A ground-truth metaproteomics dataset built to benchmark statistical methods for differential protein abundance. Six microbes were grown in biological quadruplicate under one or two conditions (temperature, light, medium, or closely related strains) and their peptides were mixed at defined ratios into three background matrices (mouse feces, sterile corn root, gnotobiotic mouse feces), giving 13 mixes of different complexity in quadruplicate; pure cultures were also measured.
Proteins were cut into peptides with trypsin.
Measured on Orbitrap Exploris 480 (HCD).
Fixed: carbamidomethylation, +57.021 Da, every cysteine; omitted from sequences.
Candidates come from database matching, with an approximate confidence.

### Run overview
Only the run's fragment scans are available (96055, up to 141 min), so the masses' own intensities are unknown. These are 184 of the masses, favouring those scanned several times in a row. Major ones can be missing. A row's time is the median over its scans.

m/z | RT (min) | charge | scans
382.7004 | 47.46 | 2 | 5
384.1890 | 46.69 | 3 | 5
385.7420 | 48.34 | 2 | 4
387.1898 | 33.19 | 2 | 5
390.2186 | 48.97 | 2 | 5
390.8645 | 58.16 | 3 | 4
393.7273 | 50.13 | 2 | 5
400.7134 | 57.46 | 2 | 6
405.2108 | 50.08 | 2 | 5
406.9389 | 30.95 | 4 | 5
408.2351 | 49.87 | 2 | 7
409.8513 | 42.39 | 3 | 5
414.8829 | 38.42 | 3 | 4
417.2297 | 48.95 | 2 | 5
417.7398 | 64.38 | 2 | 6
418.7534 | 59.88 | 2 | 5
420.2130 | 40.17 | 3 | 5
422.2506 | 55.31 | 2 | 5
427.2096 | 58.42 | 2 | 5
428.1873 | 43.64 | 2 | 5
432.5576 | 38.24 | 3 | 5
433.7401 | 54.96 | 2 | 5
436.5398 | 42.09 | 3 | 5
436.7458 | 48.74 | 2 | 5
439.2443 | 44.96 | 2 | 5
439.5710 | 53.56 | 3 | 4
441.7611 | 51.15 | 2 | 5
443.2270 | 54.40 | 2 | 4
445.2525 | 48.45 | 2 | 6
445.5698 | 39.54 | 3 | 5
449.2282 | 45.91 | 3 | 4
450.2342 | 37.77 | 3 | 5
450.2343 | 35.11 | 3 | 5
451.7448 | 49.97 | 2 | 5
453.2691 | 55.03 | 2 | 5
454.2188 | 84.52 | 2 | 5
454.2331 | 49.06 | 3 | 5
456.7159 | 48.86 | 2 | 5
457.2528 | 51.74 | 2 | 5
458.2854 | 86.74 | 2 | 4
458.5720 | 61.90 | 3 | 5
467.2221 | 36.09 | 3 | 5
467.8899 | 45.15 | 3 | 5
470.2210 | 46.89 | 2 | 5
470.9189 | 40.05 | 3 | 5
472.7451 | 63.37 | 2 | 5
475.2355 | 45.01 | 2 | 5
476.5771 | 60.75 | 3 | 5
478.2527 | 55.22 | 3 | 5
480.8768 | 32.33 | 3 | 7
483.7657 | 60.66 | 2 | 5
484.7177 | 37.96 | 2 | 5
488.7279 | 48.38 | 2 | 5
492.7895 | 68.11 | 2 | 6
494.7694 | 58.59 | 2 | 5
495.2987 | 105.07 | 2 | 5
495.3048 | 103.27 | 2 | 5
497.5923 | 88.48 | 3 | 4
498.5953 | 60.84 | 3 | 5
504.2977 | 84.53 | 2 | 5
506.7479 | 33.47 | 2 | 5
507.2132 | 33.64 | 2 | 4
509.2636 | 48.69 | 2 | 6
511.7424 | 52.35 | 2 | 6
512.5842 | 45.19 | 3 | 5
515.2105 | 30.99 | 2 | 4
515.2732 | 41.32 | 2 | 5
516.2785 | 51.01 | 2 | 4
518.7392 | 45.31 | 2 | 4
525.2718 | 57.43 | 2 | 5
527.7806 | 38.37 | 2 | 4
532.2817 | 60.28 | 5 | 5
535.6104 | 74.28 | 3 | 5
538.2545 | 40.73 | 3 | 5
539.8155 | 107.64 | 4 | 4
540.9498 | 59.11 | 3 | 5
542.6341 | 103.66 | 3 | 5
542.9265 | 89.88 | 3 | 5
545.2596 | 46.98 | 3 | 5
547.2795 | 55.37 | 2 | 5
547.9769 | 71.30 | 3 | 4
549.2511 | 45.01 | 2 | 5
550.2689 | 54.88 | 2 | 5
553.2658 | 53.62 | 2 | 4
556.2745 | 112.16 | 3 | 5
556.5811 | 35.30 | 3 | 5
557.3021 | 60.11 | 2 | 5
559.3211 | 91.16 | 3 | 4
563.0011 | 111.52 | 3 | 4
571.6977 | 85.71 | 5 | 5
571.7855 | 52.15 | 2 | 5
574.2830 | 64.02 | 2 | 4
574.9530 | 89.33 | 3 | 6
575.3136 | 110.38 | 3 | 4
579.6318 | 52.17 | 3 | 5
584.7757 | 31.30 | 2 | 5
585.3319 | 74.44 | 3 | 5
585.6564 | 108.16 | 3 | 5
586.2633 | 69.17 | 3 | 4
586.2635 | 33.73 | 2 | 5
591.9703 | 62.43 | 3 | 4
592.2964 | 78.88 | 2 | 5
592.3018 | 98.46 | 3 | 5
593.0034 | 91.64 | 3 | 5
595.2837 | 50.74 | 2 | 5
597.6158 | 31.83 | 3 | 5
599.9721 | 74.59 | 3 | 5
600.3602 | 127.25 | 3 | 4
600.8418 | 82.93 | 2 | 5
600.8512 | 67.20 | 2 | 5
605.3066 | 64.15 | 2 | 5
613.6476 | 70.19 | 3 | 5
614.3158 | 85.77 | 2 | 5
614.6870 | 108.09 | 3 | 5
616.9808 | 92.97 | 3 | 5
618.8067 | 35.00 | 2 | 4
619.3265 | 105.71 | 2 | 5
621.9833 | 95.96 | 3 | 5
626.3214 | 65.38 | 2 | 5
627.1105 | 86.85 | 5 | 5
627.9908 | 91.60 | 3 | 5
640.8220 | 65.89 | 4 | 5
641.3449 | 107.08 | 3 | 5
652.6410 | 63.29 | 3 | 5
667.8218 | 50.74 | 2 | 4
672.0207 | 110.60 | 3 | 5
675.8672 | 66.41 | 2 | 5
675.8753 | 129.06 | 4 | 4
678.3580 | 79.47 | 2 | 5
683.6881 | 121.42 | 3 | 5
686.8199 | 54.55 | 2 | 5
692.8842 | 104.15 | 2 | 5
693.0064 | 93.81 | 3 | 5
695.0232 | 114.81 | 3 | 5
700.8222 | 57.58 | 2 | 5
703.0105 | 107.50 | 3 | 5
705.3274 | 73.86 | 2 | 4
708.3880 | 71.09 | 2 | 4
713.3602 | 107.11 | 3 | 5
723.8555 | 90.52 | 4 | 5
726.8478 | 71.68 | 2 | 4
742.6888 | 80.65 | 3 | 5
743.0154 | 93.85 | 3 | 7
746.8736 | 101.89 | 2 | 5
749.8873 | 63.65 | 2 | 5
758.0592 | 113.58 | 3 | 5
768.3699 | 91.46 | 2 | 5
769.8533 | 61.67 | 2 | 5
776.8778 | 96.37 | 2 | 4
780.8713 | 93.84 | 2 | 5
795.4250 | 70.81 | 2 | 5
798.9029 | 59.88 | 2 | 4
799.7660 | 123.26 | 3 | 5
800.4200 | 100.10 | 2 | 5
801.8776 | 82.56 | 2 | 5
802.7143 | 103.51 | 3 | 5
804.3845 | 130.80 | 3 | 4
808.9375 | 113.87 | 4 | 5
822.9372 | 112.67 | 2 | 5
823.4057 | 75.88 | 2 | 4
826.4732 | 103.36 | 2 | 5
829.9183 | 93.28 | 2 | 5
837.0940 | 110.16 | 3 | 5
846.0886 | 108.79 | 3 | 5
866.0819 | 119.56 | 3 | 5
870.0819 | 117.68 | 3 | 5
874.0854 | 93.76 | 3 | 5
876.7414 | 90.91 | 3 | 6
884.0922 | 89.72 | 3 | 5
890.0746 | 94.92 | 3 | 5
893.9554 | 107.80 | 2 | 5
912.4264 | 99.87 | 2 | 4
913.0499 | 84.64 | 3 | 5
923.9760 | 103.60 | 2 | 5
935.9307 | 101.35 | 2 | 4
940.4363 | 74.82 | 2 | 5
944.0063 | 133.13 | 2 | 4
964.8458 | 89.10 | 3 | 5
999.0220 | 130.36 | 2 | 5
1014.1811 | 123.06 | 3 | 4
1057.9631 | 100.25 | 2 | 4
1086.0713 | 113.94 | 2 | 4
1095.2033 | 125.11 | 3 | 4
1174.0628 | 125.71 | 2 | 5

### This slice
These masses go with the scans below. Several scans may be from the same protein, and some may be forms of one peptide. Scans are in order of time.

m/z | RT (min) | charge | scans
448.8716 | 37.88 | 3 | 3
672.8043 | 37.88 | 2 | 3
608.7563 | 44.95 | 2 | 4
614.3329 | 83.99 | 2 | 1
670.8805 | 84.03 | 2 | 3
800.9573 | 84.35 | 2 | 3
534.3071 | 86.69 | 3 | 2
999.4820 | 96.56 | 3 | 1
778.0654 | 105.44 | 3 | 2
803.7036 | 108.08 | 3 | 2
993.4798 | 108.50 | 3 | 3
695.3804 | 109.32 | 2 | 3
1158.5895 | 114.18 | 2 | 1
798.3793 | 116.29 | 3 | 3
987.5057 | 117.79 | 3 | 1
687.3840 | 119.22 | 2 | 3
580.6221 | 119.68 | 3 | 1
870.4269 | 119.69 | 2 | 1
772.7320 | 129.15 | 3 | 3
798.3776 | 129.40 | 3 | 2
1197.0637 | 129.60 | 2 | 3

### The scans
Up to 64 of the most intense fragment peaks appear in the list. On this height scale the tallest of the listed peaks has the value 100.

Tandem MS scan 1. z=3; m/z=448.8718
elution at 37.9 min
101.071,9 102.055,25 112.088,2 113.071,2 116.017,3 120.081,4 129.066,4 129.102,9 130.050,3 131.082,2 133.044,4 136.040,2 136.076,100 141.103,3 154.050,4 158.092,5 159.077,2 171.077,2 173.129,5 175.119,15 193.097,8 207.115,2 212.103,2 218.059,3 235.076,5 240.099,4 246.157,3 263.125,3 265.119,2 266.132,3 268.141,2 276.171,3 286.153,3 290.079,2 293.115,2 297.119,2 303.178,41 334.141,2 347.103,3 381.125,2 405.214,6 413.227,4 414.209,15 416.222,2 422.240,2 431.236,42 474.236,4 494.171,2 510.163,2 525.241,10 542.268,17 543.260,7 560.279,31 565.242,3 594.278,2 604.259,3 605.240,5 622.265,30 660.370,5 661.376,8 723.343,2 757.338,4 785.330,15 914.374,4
Marked peaks: 175.119 = y1 +R; 246.157 = y2 +A; 303.178 = y3 +G; 431.236 = y4 +Q; 560.279 = y5 +E; 723.343 = y6 +Y; 276.171 = b2 +KF; 405.214 = b3 +E; 565.242 = b4 +C; 622.265 = b5 +G; 785.330 = b6 +Y; 914.374 = b7 +E; 158.092 = y1-17; 286.153 = y3-17; 413.227 = y4-18; 414.209 = y4-17; 542.268 = y5-18; 604.259 = b5-18; 605.240 = b5-17; 757.338 = a6; 129.066 = int GA; 218.059 = int CG; 265.119 = int YE-28; 290.079 = int EC; 293.115 = int YE; 347.103 = int ECG; 381.125 = int CGY; 494.171 = int FECG; 510.163 = int ECGY; 101.071 = imm Q; 102.055 = imm E; 112.088 = imm R-17; 120.081 = imm F; 133.044 = imm C(cam); 136.076 = imm Y
Candidate: KFECGYEQGAR (near certain)
From: Outer membrane basic lipo-protein (RL0196, Q1MMW7, Rhizobium johnstonii)

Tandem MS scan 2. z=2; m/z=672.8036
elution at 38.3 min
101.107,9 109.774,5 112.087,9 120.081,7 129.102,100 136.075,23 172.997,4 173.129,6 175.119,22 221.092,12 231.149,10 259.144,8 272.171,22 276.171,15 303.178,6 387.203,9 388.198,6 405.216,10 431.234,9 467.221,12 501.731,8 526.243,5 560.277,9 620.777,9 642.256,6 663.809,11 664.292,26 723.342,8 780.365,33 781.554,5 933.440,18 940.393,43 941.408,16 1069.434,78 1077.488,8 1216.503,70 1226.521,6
The same neutral mass as scan 1, in a different charge state and at about the same time. The peaks in common include scan 1's b2, b3, y1, y3, y4, y5 and y6.
Marked peaks: 175.119 = y1 +R; 303.178 = y3 +GA; 431.234 = y4 +Q; 560.277 = y5 +E; 723.342 = y6 +Y; 780.365 = y7 +G; 940.393 = y8 +C; 1069.434 = y9 +E; 1216.503 = y10 +F; 276.171 = b2 +KF; 405.216 = b3 +E; 259.144 = b2-17; 387.203 = b3-18; 101.107 = a1; 664.292 = parent-17^2; 221.092 = int GY; 112.087 = imm R-17; 120.081 = imm F; 136.075 = imm Y
Candidate: KFECGYEQGAR (near certain)
From: Outer membrane basic lipo-protein (RL0196, Q1MMW7, Rhizobium johnstonii)

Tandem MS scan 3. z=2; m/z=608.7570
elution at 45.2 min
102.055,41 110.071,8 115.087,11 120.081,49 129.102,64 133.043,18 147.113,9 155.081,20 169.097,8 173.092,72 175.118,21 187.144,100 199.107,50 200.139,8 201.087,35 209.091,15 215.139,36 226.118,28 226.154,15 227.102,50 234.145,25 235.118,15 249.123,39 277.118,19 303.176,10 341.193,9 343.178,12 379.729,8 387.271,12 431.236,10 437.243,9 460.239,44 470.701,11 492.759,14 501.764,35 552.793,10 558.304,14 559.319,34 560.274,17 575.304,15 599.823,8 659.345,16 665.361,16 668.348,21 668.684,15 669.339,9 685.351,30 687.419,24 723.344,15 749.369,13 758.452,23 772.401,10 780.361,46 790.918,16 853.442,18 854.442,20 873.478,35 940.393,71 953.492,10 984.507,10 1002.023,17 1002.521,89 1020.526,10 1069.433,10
Relative to scan 2, the neutral mass is about 128.09 Da lighter. Recurring here: that scan's y1, y3, y4, y5, y6, y7, y8 and y9. Moved by the same mass: that scan's b3 to 277.118 (b2 here).
Marked peaks: 175.118 = y1 +R; 303.176 = y3 +GA; 431.236 = y4 +Q; 560.274 = y5 +E; 723.344 = y6 +Y; 780.361 = y7 +G; 940.393 = y8 +C; 470.701 = y8^2; 1069.433 = y9 +E; 277.118 = b2 +FE; 249.123 = a2; 102.055 = imm E; 120.081 = imm F; 133.043 = imm C(cam)
Candidate: FECGYEQGAR (near certain)
From: Outer membrane basic lipo-protein (RL0196, Q1MMW7, Rhizobium johnstonii)

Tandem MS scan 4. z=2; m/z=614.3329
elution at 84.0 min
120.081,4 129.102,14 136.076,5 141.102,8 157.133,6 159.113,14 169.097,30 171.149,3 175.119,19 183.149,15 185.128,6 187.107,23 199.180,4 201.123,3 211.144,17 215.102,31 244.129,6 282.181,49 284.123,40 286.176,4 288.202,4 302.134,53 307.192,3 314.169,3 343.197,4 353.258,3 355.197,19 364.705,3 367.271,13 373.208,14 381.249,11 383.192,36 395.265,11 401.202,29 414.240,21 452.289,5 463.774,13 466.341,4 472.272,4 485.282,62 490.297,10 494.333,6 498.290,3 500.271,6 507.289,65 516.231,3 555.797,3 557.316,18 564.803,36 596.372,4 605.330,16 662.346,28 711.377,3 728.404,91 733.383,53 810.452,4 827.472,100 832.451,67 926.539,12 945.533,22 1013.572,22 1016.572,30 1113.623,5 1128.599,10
Marked peaks: 175.119 = y1 +R; 485.282 = y4 +PNV; 307.192 = y5^2 +K; 728.404 = y6 +D; 364.705 = y6^2; 827.472 = y7 +V; 414.240 = y7^2; 926.539 = y8 +V; 463.774 = y8^2; 1013.572 = y9 +S; 507.289 = y9^2; 1128.599 = y10 +D; 564.803 = y10^2; 215.102 = b2 +VD; 302.134 = b3 +S; 401.202 = b4 +V; 500.271 = b5 +V; 711.377 = y6-17; 810.452 = y7-17; 555.797 = y10-18^2; 284.123 = b3-18; 383.192 = b4-18; 187.107 = a2; 373.208 = a4; 605.330 = parent-18^2; 244.129 = int DK; 286.176 = int SVV; 314.169 = int VVD; 343.197 = int VDK
Candidate: VDSVVDKPNVR (very likely)
From: Outer membrane basic lipo-protein (RL0196, Q1MMW7, Rhizobium johnstonii)

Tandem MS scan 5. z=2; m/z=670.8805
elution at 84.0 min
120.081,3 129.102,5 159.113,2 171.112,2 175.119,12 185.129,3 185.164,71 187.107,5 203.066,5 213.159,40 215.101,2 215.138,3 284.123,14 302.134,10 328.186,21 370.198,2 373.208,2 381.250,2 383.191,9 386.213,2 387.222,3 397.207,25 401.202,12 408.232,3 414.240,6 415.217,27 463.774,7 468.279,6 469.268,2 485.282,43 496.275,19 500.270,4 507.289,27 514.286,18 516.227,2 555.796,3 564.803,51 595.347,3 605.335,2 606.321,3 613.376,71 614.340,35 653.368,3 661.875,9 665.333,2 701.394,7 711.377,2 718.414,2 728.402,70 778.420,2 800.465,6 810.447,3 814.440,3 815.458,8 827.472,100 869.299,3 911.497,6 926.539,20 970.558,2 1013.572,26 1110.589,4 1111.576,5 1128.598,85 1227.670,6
Compared with scan 4, the neutral mass is about 113.10 Da heavier. The peaks in common include scan 4's y7, y7^2, y8, y8^2, y9, y9^2, y10 and y10^2. Shifted by that mass: that scan's b4 to 514.286 (b5 here).
Marked peaks: 175.119 = y1 +R; 485.282 = y4 +PNV; 613.376 = y5 +K; 728.402 = y6 +D; 827.472 = y7 +V; 414.240 = y7^2; 926.539 = y8 +V; 463.774 = y8^2; 1013.572 = y9 +S; 507.289 = y9^2; 1128.598 = y10 +D; 564.803 = y10^2; 1227.670 = y11 +V; 614.340 = y11^2; 213.159 = b2 +IV; 328.186 = b3 +D; 415.217 = b4 +S; 514.286 = b5 +V; 711.377 = y6-17; 810.447 = y7-17; 1110.589 = y10-18; 1111.576 = y10-17; 555.796 = y10-18^2; 605.335 = y11-18^2; 397.207 = b4-18; 496.275 = b5-18; 595.347 = b6-18; 185.164 = a2; 387.222 = a4; 661.875 = parent-18^2; 159.113 = int SV-28; 187.107 = int SV; 203.066 = int DS; 215.101 = int VD; 284.123 = int VDS-18; 302.134 = int VDS; 401.202 = int VDSV
Candidate: IVDSVVDKPNVR (near certain)
From: Outer membrane basic lipo-protein (RL0196, Q1MMW7, Rhizobium johnstonii)

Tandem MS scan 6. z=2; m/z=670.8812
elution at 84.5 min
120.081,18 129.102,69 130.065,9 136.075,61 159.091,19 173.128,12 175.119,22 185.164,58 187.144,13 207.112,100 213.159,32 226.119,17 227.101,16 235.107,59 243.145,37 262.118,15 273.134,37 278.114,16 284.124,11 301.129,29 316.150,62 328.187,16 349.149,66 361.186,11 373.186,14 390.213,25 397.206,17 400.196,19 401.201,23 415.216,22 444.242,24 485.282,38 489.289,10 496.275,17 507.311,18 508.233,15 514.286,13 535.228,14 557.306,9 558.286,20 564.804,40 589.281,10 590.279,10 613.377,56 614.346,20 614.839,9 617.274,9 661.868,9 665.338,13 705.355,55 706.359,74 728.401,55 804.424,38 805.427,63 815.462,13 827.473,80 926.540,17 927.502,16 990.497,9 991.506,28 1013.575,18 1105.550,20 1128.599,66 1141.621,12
Same precursor as scan 5 and at about the same time. The peaks in common include that scan's y4, y5, y6, y7, y8, y9, y10 and y10^2.
Marked peaks: 175.119 = y1 +R; 485.282 = y4 +PNV; 613.377 = y5 +K; 728.401 = y6 +D; 827.473 = y7 +V; 926.540 = y8 +V; 1013.575 = y9 +S; 1128.599 = y10 +D; 564.804 = y10^2; 213.159 = b2 +IV; 328.187 = b3 +D; 415.216 = b4 +S; 514.286 = b5 +V; 397.206 = b4-18; 496.275 = b5-18; 185.164 = a2; 661.868 = parent-18^2; 401.201 = int VDSV
Candidate: IVDSVVDKPNVR (near certain)
From: Outer membrane basic lipo-protein (RL0196, Q1MMW7, Rhizobium johnstonii)

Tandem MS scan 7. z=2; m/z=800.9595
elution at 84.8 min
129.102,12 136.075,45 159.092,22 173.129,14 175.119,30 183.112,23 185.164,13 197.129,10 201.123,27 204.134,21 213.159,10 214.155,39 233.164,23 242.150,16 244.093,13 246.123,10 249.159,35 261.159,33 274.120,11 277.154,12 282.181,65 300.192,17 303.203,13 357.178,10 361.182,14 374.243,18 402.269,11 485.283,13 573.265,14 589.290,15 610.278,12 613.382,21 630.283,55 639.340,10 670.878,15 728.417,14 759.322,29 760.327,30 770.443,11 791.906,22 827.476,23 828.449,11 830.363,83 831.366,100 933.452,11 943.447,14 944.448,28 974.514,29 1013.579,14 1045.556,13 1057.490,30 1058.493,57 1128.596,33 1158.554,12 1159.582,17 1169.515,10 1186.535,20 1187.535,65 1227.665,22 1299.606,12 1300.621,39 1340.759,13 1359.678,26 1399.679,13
Against scan 6, the neutral mass is about 260.16 Da heavier. Shared peaks include scan 6's y1, y4, y5, y6, y7, y9 and y10.
Marked peaks: 175.119 = y1 +R; 485.283 = y4 +PNV; 613.382 = y5 +K; 728.417 = y6 +D; 827.476 = y7 +V; 1013.579 = y9 +SV; 1128.596 = y10 +D; 1227.665 = y11 +V; 1340.759 = y12 +I; 670.878 = y12^2; 261.159 = b2 +FI; 374.243 = b3 +I; 233.164 = a2
Candidate: FIIVDSVVDKPNVR (near certain)
From: Outer membrane basic lipo-protein (RL0196, Q1MMW7, Rhizobium johnstonii)
Looks chimeric with: VTVLENIAEGPDADR, charge 2, m/z 799.90; its peaks: 201.123 = b2; 300.192 = b3; 361.182 = y3; 573.265 = y5; 630.283 = y6; 759.322 = y7; 830.363 = y8; 943.447 = y9; 1057.490 = y10; 1186.535 = y11

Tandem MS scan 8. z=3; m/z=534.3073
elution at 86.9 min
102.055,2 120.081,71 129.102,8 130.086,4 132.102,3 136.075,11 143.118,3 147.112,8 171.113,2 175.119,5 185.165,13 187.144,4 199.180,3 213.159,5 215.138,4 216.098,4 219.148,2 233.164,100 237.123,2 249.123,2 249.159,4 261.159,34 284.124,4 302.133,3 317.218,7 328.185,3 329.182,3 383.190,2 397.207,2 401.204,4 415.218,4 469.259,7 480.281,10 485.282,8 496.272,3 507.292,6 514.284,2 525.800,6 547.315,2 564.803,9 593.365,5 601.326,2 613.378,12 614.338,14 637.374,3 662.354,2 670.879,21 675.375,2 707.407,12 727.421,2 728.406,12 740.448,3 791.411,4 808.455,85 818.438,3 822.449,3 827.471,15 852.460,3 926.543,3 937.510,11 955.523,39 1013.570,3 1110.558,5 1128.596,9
Same neutral mass as scan 7, in a different charge state, but 2 min later. Shared peaks include that scan's y1, y4, y5, y6, y7, y9, y10 and y12^2.
Marked peaks: 175.119 = y1 +R; 485.282 = y4 +PNV; 613.378 = y5 +K; 728.406 = y6 +D; 827.471 = y7 +V; 926.543 = y8 +V; 1013.570 = y9 +S; 507.292 = y9^2; 1128.596 = y10 +D; 564.803 = y10^2; 614.338 = y11^2 +V; 670.879 = y12^2 +I; 727.421 = y13^2 +I; 261.159 = b2 +FI; 675.375 = b6; 233.164 = a2; 185.165 = int IV-28; 213.159 = int IV; 284.124 = int VDS-18; 302.133 = int VDS; 328.185 = int IVD; 401.204 = int VDSV; 415.218 = int IVDS; 120.081 = imm F
Candidate: FIIVDSVVDKPNVR (near certain)
From: Outer membrane basic lipo-protein (RL0196, Q1MMW7, Rhizobium johnstonii)
Looks chimeric with: IFTNIYGLK, charge 2, m/z 534.81; its peaks: 147.112 = y1; 317.218 = y3; 480.281 = y4; 593.365 = y5; 707.407 = y6; 808.455 = y7; 955.523 = y8

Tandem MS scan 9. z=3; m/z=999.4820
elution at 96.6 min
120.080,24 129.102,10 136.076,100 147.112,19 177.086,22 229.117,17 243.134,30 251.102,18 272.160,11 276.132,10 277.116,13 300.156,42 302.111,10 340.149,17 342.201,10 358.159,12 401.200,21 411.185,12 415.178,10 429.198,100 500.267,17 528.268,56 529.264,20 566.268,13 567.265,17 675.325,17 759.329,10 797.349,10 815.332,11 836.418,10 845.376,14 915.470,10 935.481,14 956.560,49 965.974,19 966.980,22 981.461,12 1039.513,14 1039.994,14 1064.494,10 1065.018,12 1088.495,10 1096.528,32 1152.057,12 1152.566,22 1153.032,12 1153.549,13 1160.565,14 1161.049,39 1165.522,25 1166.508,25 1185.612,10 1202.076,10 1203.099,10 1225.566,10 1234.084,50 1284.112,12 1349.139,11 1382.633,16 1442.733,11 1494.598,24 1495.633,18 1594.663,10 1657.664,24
Marked peaks: 147.112 = y1 +K; 956.560 = y9; 1185.612 = y11 +ND; 1442.733 = y13 +AW; 836.418 = y16^2 +TGA; 915.470 = y18^2 +GT; 965.974 = y19^2 +T; 1039.513 = y20^2 +M(ox); 1096.528 = y21^2 +N; 1160.565 = y22^2 +Q; 1234.084 = y23^2 +F; 300.156 = b3 +ADI; 429.198 = b4 +E; 528.268 = b5 +V; 675.325 = b6 +F; 1165.522 = b10; 129.102 = y1-18; 1152.057 = y22-17^2; 1225.566 = y23-17^2; 411.185 = b4-18; 272.160 = a3; 401.200 = a4; 229.117 = int DI; 243.134 = int IE; 340.149 = int DIE-18; 342.201 = int IEV; 358.159 = int DIE; 120.080 = imm F; 1152.566 = y22-17^2 iso1
Candidate: ADIEVFQNM(ox)TGTTGAAWNDPVRGGELTK at M+2 (very likely)
From: Outer membrane basic lipo-protein (RL0196, Q1MMW7, Rhizobium johnstonii)

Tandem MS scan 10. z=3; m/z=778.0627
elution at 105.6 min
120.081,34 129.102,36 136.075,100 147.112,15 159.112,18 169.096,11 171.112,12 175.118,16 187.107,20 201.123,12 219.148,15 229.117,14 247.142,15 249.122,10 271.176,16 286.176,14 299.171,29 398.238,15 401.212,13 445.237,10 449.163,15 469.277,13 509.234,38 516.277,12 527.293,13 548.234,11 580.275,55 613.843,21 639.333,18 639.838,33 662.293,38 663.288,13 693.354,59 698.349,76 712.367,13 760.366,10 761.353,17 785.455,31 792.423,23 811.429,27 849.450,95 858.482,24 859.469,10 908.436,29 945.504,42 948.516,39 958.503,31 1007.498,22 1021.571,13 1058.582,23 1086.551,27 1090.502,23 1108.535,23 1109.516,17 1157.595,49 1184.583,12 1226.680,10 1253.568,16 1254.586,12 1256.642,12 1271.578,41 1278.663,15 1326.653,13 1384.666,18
Marked peaks: 147.112 = y1 +K; 509.234 = y5; 580.275 = y6 +A; 693.354 = y7 +L; 792.423 = y8 +V; 849.450 = y9 +G; 948.516 = y10 +V; 187.107 = b2 +SV; 286.176 = b3 +V; 1271.578 = b11; 1384.666 = b12 +L; 129.102 = y1-18; 445.237 = y5-64; 516.277 = y6-64; 785.455 = y9-64; 169.096 = b2-18; 1090.502 = b10-18; 1253.568 = b11-18; 159.112 = a2; 136.075 = imm Y
Candidate: SVVYKEEEGSYLVGVLAGM(ox)ASK (near certain)
From: Outer membrane basic lipo-protein (RL0196, Q1MMW7, Rhizobium johnstonii)
Looks chimeric with: AGGLVAQFLPEAPER, charge 2, m/z 777.92; its peaks: 175.118 = y1; 299.171 = b4; 398.238 = b5; 401.212 = y3; 469.277 = b6; 698.349 = y6; 811.429 = y7; 958.503 = y8; 1086.551 = y9; 1157.595 = y10

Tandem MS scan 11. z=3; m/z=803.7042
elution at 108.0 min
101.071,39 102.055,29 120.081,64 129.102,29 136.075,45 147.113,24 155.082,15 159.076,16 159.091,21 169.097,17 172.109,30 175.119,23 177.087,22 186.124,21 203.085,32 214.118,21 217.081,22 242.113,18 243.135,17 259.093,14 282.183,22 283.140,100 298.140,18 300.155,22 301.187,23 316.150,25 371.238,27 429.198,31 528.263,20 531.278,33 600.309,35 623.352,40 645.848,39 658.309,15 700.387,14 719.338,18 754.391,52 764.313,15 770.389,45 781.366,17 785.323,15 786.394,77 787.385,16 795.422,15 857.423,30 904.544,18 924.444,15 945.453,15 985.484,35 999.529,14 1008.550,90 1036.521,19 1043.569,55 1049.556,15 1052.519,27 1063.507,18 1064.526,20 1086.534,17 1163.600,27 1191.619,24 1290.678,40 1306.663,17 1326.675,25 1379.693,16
Marked peaks: 175.119 = y1 +R; 371.238 = y3 +PV; 186.124 = y3^2; 600.309 = y5 +ND; 786.394 = y6 +W; 857.423 = y7 +A; 985.484 = y9 +GA; 1086.534 = y10 +T; 300.155 = b3 +ADI; 429.198 = b4 +E; 528.263 = b5 +V; 159.076 = a2; 101.071 = imm Q; 102.055 = imm E; 120.081 = imm F; 159.091 = imm W
Candidate: ADIEVFQNM(ox)TGTTGAAWNDPVR (very likely)
From: Outer membrane basic lipo-protein (RL0196, Q1MMW7, Rhizobium johnstonii)

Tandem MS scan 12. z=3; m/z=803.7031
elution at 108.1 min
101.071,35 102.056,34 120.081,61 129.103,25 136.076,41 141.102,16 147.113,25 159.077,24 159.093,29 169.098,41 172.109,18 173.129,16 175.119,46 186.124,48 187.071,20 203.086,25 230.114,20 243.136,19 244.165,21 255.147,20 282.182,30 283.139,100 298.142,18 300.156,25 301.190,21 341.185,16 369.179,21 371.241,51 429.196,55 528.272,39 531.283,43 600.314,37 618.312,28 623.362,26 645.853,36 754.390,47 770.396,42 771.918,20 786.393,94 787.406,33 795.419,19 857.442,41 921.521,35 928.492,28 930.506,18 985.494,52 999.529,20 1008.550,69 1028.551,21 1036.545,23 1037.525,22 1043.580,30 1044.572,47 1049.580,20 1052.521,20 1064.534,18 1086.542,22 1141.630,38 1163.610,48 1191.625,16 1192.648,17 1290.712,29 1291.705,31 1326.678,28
The same precursor as scan 11 and at about the same time. The peaks in common include that scan's y1, y3, y3^2, y5, y6, y7, y9 and y10.
Marked peaks: 175.119 = y1 +R; 371.241 = y3 +PV; 186.124 = y3^2; 600.314 = y5 +ND; 786.393 = y6 +W; 857.442 = y7 +A; 985.494 = y9 +GA; 1086.542 = y10 +T; 187.071 = b2 +AD; 300.156 = b3 +I; 429.196 = b4 +E; 528.272 = b5 +V; 159.077 = a2; 230.114 = int TGA; 101.071 = imm Q; 102.056 = imm E; 120.081 = imm F; 159.093 = imm W
Candidate: ADIEVFQNM(ox)TGTTGAAWNDPVR (very likely)
From: Outer membrane basic lipo-protein (RL0196, Q1MMW7, Rhizobium johnstonii)

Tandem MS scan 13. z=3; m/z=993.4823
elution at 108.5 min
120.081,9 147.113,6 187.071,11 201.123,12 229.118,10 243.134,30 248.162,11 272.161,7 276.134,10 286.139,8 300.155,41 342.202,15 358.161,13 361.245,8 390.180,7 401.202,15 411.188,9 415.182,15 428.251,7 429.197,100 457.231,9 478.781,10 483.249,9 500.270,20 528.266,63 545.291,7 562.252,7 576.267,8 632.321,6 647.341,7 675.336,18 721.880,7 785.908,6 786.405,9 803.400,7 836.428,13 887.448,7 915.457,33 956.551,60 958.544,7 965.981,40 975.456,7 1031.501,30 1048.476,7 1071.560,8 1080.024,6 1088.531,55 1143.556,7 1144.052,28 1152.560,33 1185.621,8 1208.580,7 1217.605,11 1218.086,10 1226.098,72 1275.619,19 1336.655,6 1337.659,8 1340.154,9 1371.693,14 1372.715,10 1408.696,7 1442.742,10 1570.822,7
Against scan 11, the neutral mass is about 569.33 Da heavier. The peaks in common include scan 11's b3, b4 and b5.
Marked peaks: 147.113 = y1 +K; 248.162 = y2 +T; 361.245 = y3 +L; 956.551 = y9; 478.781 = y9^2; 1185.621 = y11 +ND; 1371.693 = y12 +W; 1442.742 = y13 +A; 721.880 = y13^2; 1570.822 = y15 +GA; 785.908 = y15^2; 836.428 = y16^2 +T; 915.457 = y18^2 +GT; 965.981 = y19^2 +T; 1031.501 = y20^2 +M; 1088.531 = y21^2 +N; 1152.560 = y22^2 +Q; 1226.098 = y23^2 +F; 1275.619 = y24^2 +V; 1340.154 = y25^2 +E; 187.071 = b2 +AD; 300.155 = b3 +I; 429.197 = b4 +E; 528.266 = b5 +V; 675.336 = b6 +F; 803.400 = b7 +Q; 1048.476 = b9 +NM; 1080.024 = y21-17^2; 1143.556 = y22-18^2; 1144.052 = y22-17^2; 411.188 = b4-18; 272.161 = a3; 401.202 = a4; 500.270 = a5; 647.341 = a6; 201.123 = int DI-28; 229.118 = int DI; 243.134 = int IE; 276.134 = int FQ; 342.202 = int IEV; 358.161 = int DIE; 390.180 = int FQN; 457.231 = int DIEV; 120.081 = imm F; 786.405 = y15^2 iso1
Candidate: ADIEVFQNMTGTTGAAWNDPVRGGELTK (near certain)
From: Outer membrane basic lipo-protein (RL0196, Q1MMW7, Rhizobium johnstonii)

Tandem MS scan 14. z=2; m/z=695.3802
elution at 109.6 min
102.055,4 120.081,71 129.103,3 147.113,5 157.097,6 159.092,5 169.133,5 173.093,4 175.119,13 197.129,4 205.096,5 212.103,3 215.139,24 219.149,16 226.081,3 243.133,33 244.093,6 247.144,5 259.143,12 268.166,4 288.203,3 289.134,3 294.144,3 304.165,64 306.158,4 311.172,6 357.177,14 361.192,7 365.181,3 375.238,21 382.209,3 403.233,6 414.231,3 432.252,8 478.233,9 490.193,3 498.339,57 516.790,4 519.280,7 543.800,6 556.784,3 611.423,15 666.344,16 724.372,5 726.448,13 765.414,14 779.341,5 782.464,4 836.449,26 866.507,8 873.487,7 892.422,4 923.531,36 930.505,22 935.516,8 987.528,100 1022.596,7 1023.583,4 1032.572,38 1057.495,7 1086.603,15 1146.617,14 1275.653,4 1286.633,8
Marked peaks: 175.119 = y1 +R; 288.203 = y2 +I; 498.339 = y4 +PL; 611.423 = y5 +I; 726.448 = y6 +D; 873.487 = y7 +M(ox); 930.505 = y8 +G; 987.528 = y9 +G; 1086.603 = y10 +V; 543.800 = y10^2; 157.097 = b2 +VG; 304.165 = b3 +F; 403.233 = b4 +V; 779.341 = b8; 892.422 = b9 +I; 866.507 = y8-64; 923.531 = y9-64; 1022.596 = y10-64; 129.103 = a2; 375.238 = a4; 205.096 = int GF; 219.149 = int FV-28; 247.144 = int FV; 120.081 = imm F
Candidate: VGFVGGM(ox)DIPLIR (near certain)
From: Outer membrane basic lipo-protein (RL0196, Q1MMW7, Rhizobium johnstonii)
Looks chimeric with: IENPVAVFSGLDK, charge 2, m/z 694.87; its peaks: 147.113 = y1; 243.133 = b2; 357.177 = b3; 519.280 = y5; 666.344 = y6; 765.414 = y7; 836.449 = y8; 935.516 = y9; 1032.572 = y10; 1146.617 = y11; 1275.653 = y12

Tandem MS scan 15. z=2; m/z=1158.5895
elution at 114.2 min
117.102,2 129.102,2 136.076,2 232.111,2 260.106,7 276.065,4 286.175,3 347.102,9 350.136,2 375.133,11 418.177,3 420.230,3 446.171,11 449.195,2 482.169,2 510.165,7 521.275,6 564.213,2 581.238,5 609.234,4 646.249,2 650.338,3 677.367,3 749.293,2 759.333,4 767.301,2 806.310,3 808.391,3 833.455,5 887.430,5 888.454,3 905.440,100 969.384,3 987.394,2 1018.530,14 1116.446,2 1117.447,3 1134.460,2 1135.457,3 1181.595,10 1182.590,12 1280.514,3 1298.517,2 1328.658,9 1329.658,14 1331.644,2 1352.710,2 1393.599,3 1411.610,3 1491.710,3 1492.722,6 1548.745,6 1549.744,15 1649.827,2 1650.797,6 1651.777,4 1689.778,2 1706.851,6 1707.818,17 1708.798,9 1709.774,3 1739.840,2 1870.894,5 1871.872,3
Against scan 10, this peptide measures about 16.00 Da lighter. Recurring here: that scan's b3. Moved by the same mass: scan 10's y7 to 677.367, y9 to 833.455.
Marked peaks: 677.367 = y7; 833.455 = y9 +GV; 1352.710 = y14; 1739.840 = y17 +EEE; 286.175 = b3 +SVV; 129.102 = y1-18; 136.076 = imm Y
Candidate: SVVYKEEEGSYLVGVLAGMASK (toss-up)
From: Outer membrane basic lipo-protein (RL0196, Q1MMW7, Rhizobium johnstonii), if the peptide is right
Looks chimeric with: VCDAYGTGYFYIPGTETCLK, charge 2, m/z 1158.02; its peaks: 260.106 = b2; 375.133 = b3; 446.171 = b4; 521.275 = y4; 609.234 = b5; 767.301 = b7; 905.440 = y8; 1134.460 = b10; 1328.658 = y11; 1491.710 = y12; 1548.745 = y13

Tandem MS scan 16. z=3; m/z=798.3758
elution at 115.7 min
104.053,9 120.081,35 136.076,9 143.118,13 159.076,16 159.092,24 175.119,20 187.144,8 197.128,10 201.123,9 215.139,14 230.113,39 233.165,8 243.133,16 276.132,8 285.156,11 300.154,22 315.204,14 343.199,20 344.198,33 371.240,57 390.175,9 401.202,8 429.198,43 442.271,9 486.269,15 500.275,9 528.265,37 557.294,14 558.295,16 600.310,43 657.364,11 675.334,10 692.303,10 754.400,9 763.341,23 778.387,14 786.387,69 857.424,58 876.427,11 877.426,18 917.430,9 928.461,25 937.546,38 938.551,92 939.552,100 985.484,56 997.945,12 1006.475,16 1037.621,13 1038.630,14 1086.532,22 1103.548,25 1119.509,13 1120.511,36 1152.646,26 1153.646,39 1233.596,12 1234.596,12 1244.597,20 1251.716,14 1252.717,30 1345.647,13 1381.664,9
Compared with scan 12, this peptide measures about 15.98 Da lighter. Recurring here: scan 12's b5, y1, y3, y5, y6, y7, y9 and y10.
Marked peaks: 175.119 = y1 +R; 371.240 = y3 +PV; 486.269 = y4 +D; 600.310 = y5 +N; 786.387 = y6 +W; 857.424 = y7 +A; 928.461 = y8 +A; 985.484 = y9 +G; 1086.532 = y10 +T; 1244.597 = y12 +GT; 1345.647 = y13 +T; 300.154 = b3 +ADI; 429.198 = b4 +E; 528.265 = b5 +V; 675.334 = b6 +F; 917.430 = b8 +QN; 159.076 = a2; 401.202 = a4; 197.128 = int PV; 230.113 = int TGA; 243.133 = int IE; 276.132 = int FQ; 390.175 = int FQN; 104.053 = imm M; 120.081 = imm F; 159.092 = imm W
Candidate: ADIEVFQNMTGTTGAAWNDPVR (near certain)
From: Outer membrane basic lipo-protein (RL0196, Q1MMW7, Rhizobium johnstonii)
Looks chimeric with: ITFINEIADLCER, charge 2, m/z 797.40; its peaks: 215.139 = b2; 692.303 = y5; 763.341 = y6; 876.427 = y7; 1119.509 = y9

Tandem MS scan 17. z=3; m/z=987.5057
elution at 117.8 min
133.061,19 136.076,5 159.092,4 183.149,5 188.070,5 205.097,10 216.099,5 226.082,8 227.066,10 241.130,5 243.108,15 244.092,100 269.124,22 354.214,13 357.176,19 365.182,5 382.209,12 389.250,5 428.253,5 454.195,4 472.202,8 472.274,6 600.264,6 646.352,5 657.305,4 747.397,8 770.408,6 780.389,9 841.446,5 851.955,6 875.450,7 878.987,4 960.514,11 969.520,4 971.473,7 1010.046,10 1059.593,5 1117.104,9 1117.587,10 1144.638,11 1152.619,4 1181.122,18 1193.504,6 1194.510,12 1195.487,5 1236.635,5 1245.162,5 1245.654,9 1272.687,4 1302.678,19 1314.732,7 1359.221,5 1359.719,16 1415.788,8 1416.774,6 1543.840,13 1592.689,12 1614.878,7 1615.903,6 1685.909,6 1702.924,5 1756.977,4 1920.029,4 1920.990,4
Marked peaks: 389.250 = y3 +NKK; 646.352 = y6 +AAD; 747.397 = y7 +T; 875.450 = y8 +Q; 1144.638 = y11 +GVL; 1314.732 = y13 +GL; 1415.788 = y14 +T; 1543.840 = y16 +GA; 1614.878 = y17 +A; 1685.909 = y18 +A; 1756.977 = y19 +A; 878.987 = y19^2; 1920.029 = y20 +Y; 960.514 = y20^2; 1010.046 = y21^2 +V; 1059.593 = y22^2 +V; 1117.104 = y23^2 +D; 1152.619 = y24^2 +A; 1181.122 = y25^2 +G; 1245.162 = y26^2 +Q; 1302.678 = y27^2 +D; 1359.221 = y28^2 +I; 244.092 = b2 +N(deam)Q; 357.176 = b3 +I; 472.202 = b4 +D; 600.264 = b5 +Q; 1236.635 = y26-17^2; 226.082 = b2-18; 227.066 = b2-17; 454.195 = b4-18; 216.099 = a2; 136.076 = imm Y; 1245.654 = y26^2 iso1; 1359.719 = y28^2 iso1
Candidate: N(deam)QIDQGADVVYAAAGATGLGVLQTAADNKK (very likely); else NQ(deam)IDQGADVVYAAAGATGLGVLQTAADNKK (long shot)
The doubt is over which residue is modified.
From: Outer membrane basic lipo-protein (RL0196, Q1MMW7, Rhizobium johnstonii)

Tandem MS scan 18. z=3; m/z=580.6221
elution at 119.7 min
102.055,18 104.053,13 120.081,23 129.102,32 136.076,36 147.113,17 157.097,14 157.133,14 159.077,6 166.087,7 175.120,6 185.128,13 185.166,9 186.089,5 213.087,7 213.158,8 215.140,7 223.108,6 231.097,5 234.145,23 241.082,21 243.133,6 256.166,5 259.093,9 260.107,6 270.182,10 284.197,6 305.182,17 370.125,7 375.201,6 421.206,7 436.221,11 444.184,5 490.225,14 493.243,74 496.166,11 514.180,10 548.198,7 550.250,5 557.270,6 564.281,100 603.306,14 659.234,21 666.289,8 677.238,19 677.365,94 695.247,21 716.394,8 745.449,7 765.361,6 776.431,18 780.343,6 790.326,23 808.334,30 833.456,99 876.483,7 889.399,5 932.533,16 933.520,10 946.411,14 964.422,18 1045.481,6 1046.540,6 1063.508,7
Marked peaks: 147.113 = y1 +K; 234.145 = y2 +S; 305.182 = y3 +A; 436.221 = y4 +M; 493.243 = y5 +G; 564.281 = y6 +A; 677.365 = y7 +L; 776.431 = y8 +V; 833.456 = y9 +G; 932.533 = y10 +V; 259.093 = b2 +EE; 695.247 = b6; 808.334 = b7 +L; 964.422 = b9 +VG; 1063.508 = b10 +V; 129.102 = y1-18; 241.082 = b2-18; 370.125 = b3-18; 514.180 = b5-18; 677.238 = b6-18; 790.326 = b7-18; 889.399 = b8-18; 946.411 = b9-18; 1045.481 = b10-18; 102.055 = a1; 231.097 = a2; 780.343 = a7; 157.097 = int VG; 157.133 = int LA-28; 159.077 = int AS; 185.128 = int LA; 185.166 = int LV-28; 213.158 = int LV; 256.166 = int VGV; 260.107 = int AGM; 270.182 = int LVG; 284.197 = int VLA; 421.206 = int GSYL; 104.053 = imm M; 136.076 = imm Y
Candidate: EEEGSYLVGVLAGMASK (near certain)
From: Outer membrane basic lipo-protein (RL0196, Q1MMW7, Rhizobium johnstonii)

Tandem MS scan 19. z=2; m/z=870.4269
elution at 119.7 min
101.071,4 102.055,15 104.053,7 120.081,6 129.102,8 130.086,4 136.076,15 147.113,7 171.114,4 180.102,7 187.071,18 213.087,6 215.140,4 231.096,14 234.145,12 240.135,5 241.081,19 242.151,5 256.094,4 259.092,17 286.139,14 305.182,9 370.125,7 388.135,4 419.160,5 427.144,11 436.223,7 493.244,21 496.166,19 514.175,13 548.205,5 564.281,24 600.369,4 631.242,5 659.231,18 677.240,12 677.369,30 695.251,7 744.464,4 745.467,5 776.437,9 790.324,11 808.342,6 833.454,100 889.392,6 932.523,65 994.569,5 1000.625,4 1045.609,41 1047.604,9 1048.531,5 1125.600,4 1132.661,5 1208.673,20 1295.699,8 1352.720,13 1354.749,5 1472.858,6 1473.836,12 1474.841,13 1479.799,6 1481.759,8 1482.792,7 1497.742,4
The same neutral mass as scan 18, in a different charge state and at about the same time. Shared peaks include that scan's y3, y4, y5, y6, y7, y8, y9 and y10.
Marked peaks: 147.113 = y1 +K; 234.145 = y2 +S; 305.182 = y3 +A; 436.223 = y4 +M; 493.244 = y5 +G; 564.281 = y6 +A; 677.369 = y7 +L; 776.437 = y8 +V; 833.454 = y9 +G; 932.523 = y10 +V; 1045.609 = y11 +L; 1208.673 = y12 +Y; 1295.699 = y13 +S; 1352.720 = y14 +G; 1481.759 = y15 +E; 259.092 = b2 +EE; 388.135 = b3 +E; 695.251 = b6 +GSY; 808.342 = b7 +L; 129.102 = y1-18; 130.086 = y1-17; 241.081 = b2-18; 370.125 = b3-18; 427.144 = b4-18; 514.175 = b5-18; 677.240 = b6-18; 790.324 = b7-18; 889.392 = b8-18; 102.055 = a1; 231.096 = a2; 187.071 = int EG; 242.151 = int LAG; 104.053 = imm M; 136.076 = imm Y
Candidate: EEEGSYLVGVLAGMASK (near certain)
From: Outer membrane basic lipo-protein (RL0196, Q1MMW7, Rhizobium johnstonii)

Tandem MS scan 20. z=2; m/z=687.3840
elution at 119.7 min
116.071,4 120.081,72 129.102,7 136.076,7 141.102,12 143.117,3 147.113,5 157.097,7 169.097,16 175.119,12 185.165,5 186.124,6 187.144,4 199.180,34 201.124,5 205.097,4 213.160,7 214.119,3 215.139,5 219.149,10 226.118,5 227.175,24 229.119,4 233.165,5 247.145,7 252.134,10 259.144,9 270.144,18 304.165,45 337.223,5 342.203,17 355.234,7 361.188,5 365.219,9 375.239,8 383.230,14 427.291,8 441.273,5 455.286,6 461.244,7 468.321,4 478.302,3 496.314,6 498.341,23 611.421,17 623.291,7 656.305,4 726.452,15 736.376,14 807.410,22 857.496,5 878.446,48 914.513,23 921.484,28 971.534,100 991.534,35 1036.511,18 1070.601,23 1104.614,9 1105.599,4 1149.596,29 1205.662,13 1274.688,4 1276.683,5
Against scan 14, this peptide measures about 15.99 Da lighter. Shared peaks include that scan's b2, b3, y1, y4, y5 and y6. Moved by the same mass: scan 14's y7 to 857.496, y8 to 914.513, y9 to 971.534, y10 to 1070.601.
Marked peaks: 175.119 = y1 +R; 498.341 = y4 +PLI; 611.421 = y5 +I; 726.452 = y6 +D; 857.496 = y7 +M; 914.513 = y8 +G; 971.534 = y9 +G; 1070.601 = y10 +V; 1274.688 = y12 +GF; 157.097 = b2 +VG; 304.165 = b3 +F; 129.102 = a2; 214.119 = int VGG; 361.188 = int GFVG; 120.081 = imm F
Candidate: VGFVGGMDIPLIR (near certain)
From: Outer membrane basic lipo-protein (RL0196, Q1MMW7, Rhizobium johnstonii)

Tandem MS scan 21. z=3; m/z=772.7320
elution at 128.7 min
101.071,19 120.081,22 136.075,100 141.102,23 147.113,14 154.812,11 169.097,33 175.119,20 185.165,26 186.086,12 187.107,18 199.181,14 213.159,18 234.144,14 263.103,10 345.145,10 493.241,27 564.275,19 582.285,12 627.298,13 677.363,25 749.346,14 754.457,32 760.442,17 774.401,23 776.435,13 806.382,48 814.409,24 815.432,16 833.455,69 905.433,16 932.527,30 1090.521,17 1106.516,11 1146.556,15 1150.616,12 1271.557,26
Against scan 10, this peptide measures about 15.99 Da lighter. Shared peaks include that scan's b2, b11 and y1. Moved by the same mass: scan 10's y5 to 493.241, y6 to 564.275, y7 to 677.363, y8 to 776.435, y9 to 833.455.
Marked peaks: 147.113 = y1 +K; 234.144 = y2 +S; 493.241 = y5 +GMA; 564.275 = y6 +A; 677.363 = y7 +L; 776.435 = y8 +V; 833.455 = y9 +G; 932.527 = y10 +V; 187.107 = b2 +SV; 1271.557 = b11; 815.432 = y9-18; 169.097 = b2-18; 1090.521 = b10-18; 627.298 = b11-18^2; 185.165 = int LV-28; 213.159 = int LV; 136.075 = imm Y
Candidate: SVVYKEEEGSYLVGVLAGMASK (very likely)
From: Outer membrane basic lipo-protein (RL0196, Q1MMW7, Rhizobium johnstonii)

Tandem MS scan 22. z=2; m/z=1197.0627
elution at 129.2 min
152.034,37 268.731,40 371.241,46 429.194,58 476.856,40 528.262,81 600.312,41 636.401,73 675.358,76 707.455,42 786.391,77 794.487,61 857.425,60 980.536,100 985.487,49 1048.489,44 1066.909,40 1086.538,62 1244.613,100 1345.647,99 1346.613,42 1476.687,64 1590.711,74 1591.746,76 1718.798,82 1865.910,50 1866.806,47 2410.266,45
Same neutral mass as scan 16, at another charge, but 14 min later. The peaks in common include scan 16's y3, y5, y6, y7, y9, y10, y12 and y13.
Marked peaks: 371.241 = y3 +PVR; 600.312 = y5 +ND; 786.391 = y6 +W; 857.425 = y7 +A; 985.487 = y9 +GA; 1086.538 = y10 +T; 1244.613 = y12 +GT; 1345.647 = y13 +T; 1476.687 = y14 +M; 1590.711 = y15 +N; 1718.798 = y16 +Q; 429.194 = b4; 528.262 = b5 +V; 1048.489 = b9
Candidate: ADIEVFQNMTGTTGAAWNDPVR (near certain)
From: Outer membrane basic lipo-protein (RL0196, Q1MMW7, Rhizobium johnstonii)

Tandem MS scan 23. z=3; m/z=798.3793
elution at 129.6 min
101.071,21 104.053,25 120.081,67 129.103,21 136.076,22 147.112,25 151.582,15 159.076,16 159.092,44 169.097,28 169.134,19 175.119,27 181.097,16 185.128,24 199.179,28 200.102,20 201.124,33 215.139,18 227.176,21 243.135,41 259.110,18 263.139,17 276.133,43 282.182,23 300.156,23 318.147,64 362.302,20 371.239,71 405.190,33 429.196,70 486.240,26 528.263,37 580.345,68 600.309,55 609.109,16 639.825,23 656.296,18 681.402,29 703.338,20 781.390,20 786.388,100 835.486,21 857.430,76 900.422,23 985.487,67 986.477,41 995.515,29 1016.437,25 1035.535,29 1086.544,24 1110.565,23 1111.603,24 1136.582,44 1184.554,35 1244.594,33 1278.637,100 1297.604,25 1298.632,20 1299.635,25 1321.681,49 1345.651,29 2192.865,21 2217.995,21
The same neutral mass as scan 22, at another charge and at about the same time. The peaks in common include that scan's y3, y5, y6, y7, y9, y10, y12 and y13.
Marked peaks: 175.119 = y1 +R; 371.239 = y3 +PV; 600.309 = y5 +ND; 786.388 = y6 +W; 857.430 = y7 +A; 985.487 = y9 +GA; 1086.544 = y10 +T; 1244.594 = y12 +GT; 1345.651 = y13 +T; 300.156 = b3 +ADI; 429.196 = b4 +E; 528.263 = b5 +V; 900.422 = b8-17; 159.076 = a2; 200.102 = int GAA; 101.071 = imm Q; 104.053 = imm M; 120.081 = imm F; 159.092 = imm W
Candidate: ADIEVFQNMTGTTGAAWNDPVR (near certain)
From: Outer membrane basic lipo-protein (RL0196, Q1MMW7, Rhizobium johnstonii)

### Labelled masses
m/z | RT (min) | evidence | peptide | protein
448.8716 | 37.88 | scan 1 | KFECGYEQGAR | Outer membrane basic lipo-protein (Q1MMW7)
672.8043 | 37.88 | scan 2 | KFECGYEQGAR | Outer membrane basic lipo-protein (Q1MMW7)
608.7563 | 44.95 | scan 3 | FECGYEQGAR | Outer membrane basic lipo-protein (Q1MMW7)
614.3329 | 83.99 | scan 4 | VDSVVDKPNVR | Outer membrane basic lipo-protein (Q1MMW7)
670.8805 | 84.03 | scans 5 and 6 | IVDSVVDKPNVR | Outer membrane basic lipo-protein (Q1MMW7)
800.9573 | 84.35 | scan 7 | FIIVDSVVDKPNVR | Outer membrane basic lipo-protein (Q1MMW7)
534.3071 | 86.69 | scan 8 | FIIVDSVVDKPNVR | Outer membrane basic lipo-protein (Q1MMW7)
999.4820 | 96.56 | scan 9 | ADIEVFQNM(ox)TGTTGAAWNDPVRGGELTK at M+2 | Outer membrane basic lipo-protein (Q1MMW7)
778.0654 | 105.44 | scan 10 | SVVYKEEEGSYLVGVLAGM(ox)ASK | Outer membrane basic lipo-protein (Q1MMW7)
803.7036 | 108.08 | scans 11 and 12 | ADIEVFQNM(ox)TGTTGAAWNDPVR | Outer membrane basic lipo-protein (Q1MMW7)
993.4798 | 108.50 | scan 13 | ADIEVFQNMTGTTGAAWNDPVRGGELTK | Outer membrane basic lipo-protein (Q1MMW7)
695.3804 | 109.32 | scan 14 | VGFVGGM(ox)DIPLIR | Outer membrane basic lipo-protein (Q1MMW7)
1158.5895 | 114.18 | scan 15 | SVVYKEEEGSYLVGVLAGMASK (uncertain) | Outer membrane basic lipo-protein (Q1MMW7), if the peptide is right
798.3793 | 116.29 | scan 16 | ADIEVFQNMTGTTGAAWNDPVR | Outer membrane basic lipo-protein (Q1MMW7)
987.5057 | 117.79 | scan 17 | N(deam)QIDQGADVVYAAAGATGLGVLQTAADNKK (site uncertain) | Outer membrane basic lipo-protein (Q1MMW7)
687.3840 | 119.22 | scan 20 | VGFVGGMDIPLIR | Outer membrane basic lipo-protein (Q1MMW7)
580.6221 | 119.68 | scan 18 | EEEGSYLVGVLAGMASK | Outer membrane basic lipo-protein (Q1MMW7)
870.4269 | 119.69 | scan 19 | EEEGSYLVGVLAGMASK | Outer membrane basic lipo-protein (Q1MMW7)
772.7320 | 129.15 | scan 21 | SVVYKEEEGSYLVGVLAGMASK | Outer membrane basic lipo-protein (Q1MMW7)
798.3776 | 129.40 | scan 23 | ADIEVFQNMTGTTGAAWNDPVR | Outer membrane basic lipo-protein (Q1MMW7)
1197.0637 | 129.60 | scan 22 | ADIEVFQNMTGTTGAAWNDPVR | Outer membrane basic lipo-protein (Q1MMW7)

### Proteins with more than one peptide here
- Scans 1, 2, 3, 4, 5, 6, 7, 8, 9, 10, 11, 12, 13, 14, 16, 17, 18, 19, 20, 21, 22 and 23: 11 peptides of Outer membrane basic lipo-protein (RL0196, Q1MMW7, Rhizobium johnstonii). These scans cover residues 107-142, 146-169 and 173-230 of its 330 residues. Scan 15 may belong here too.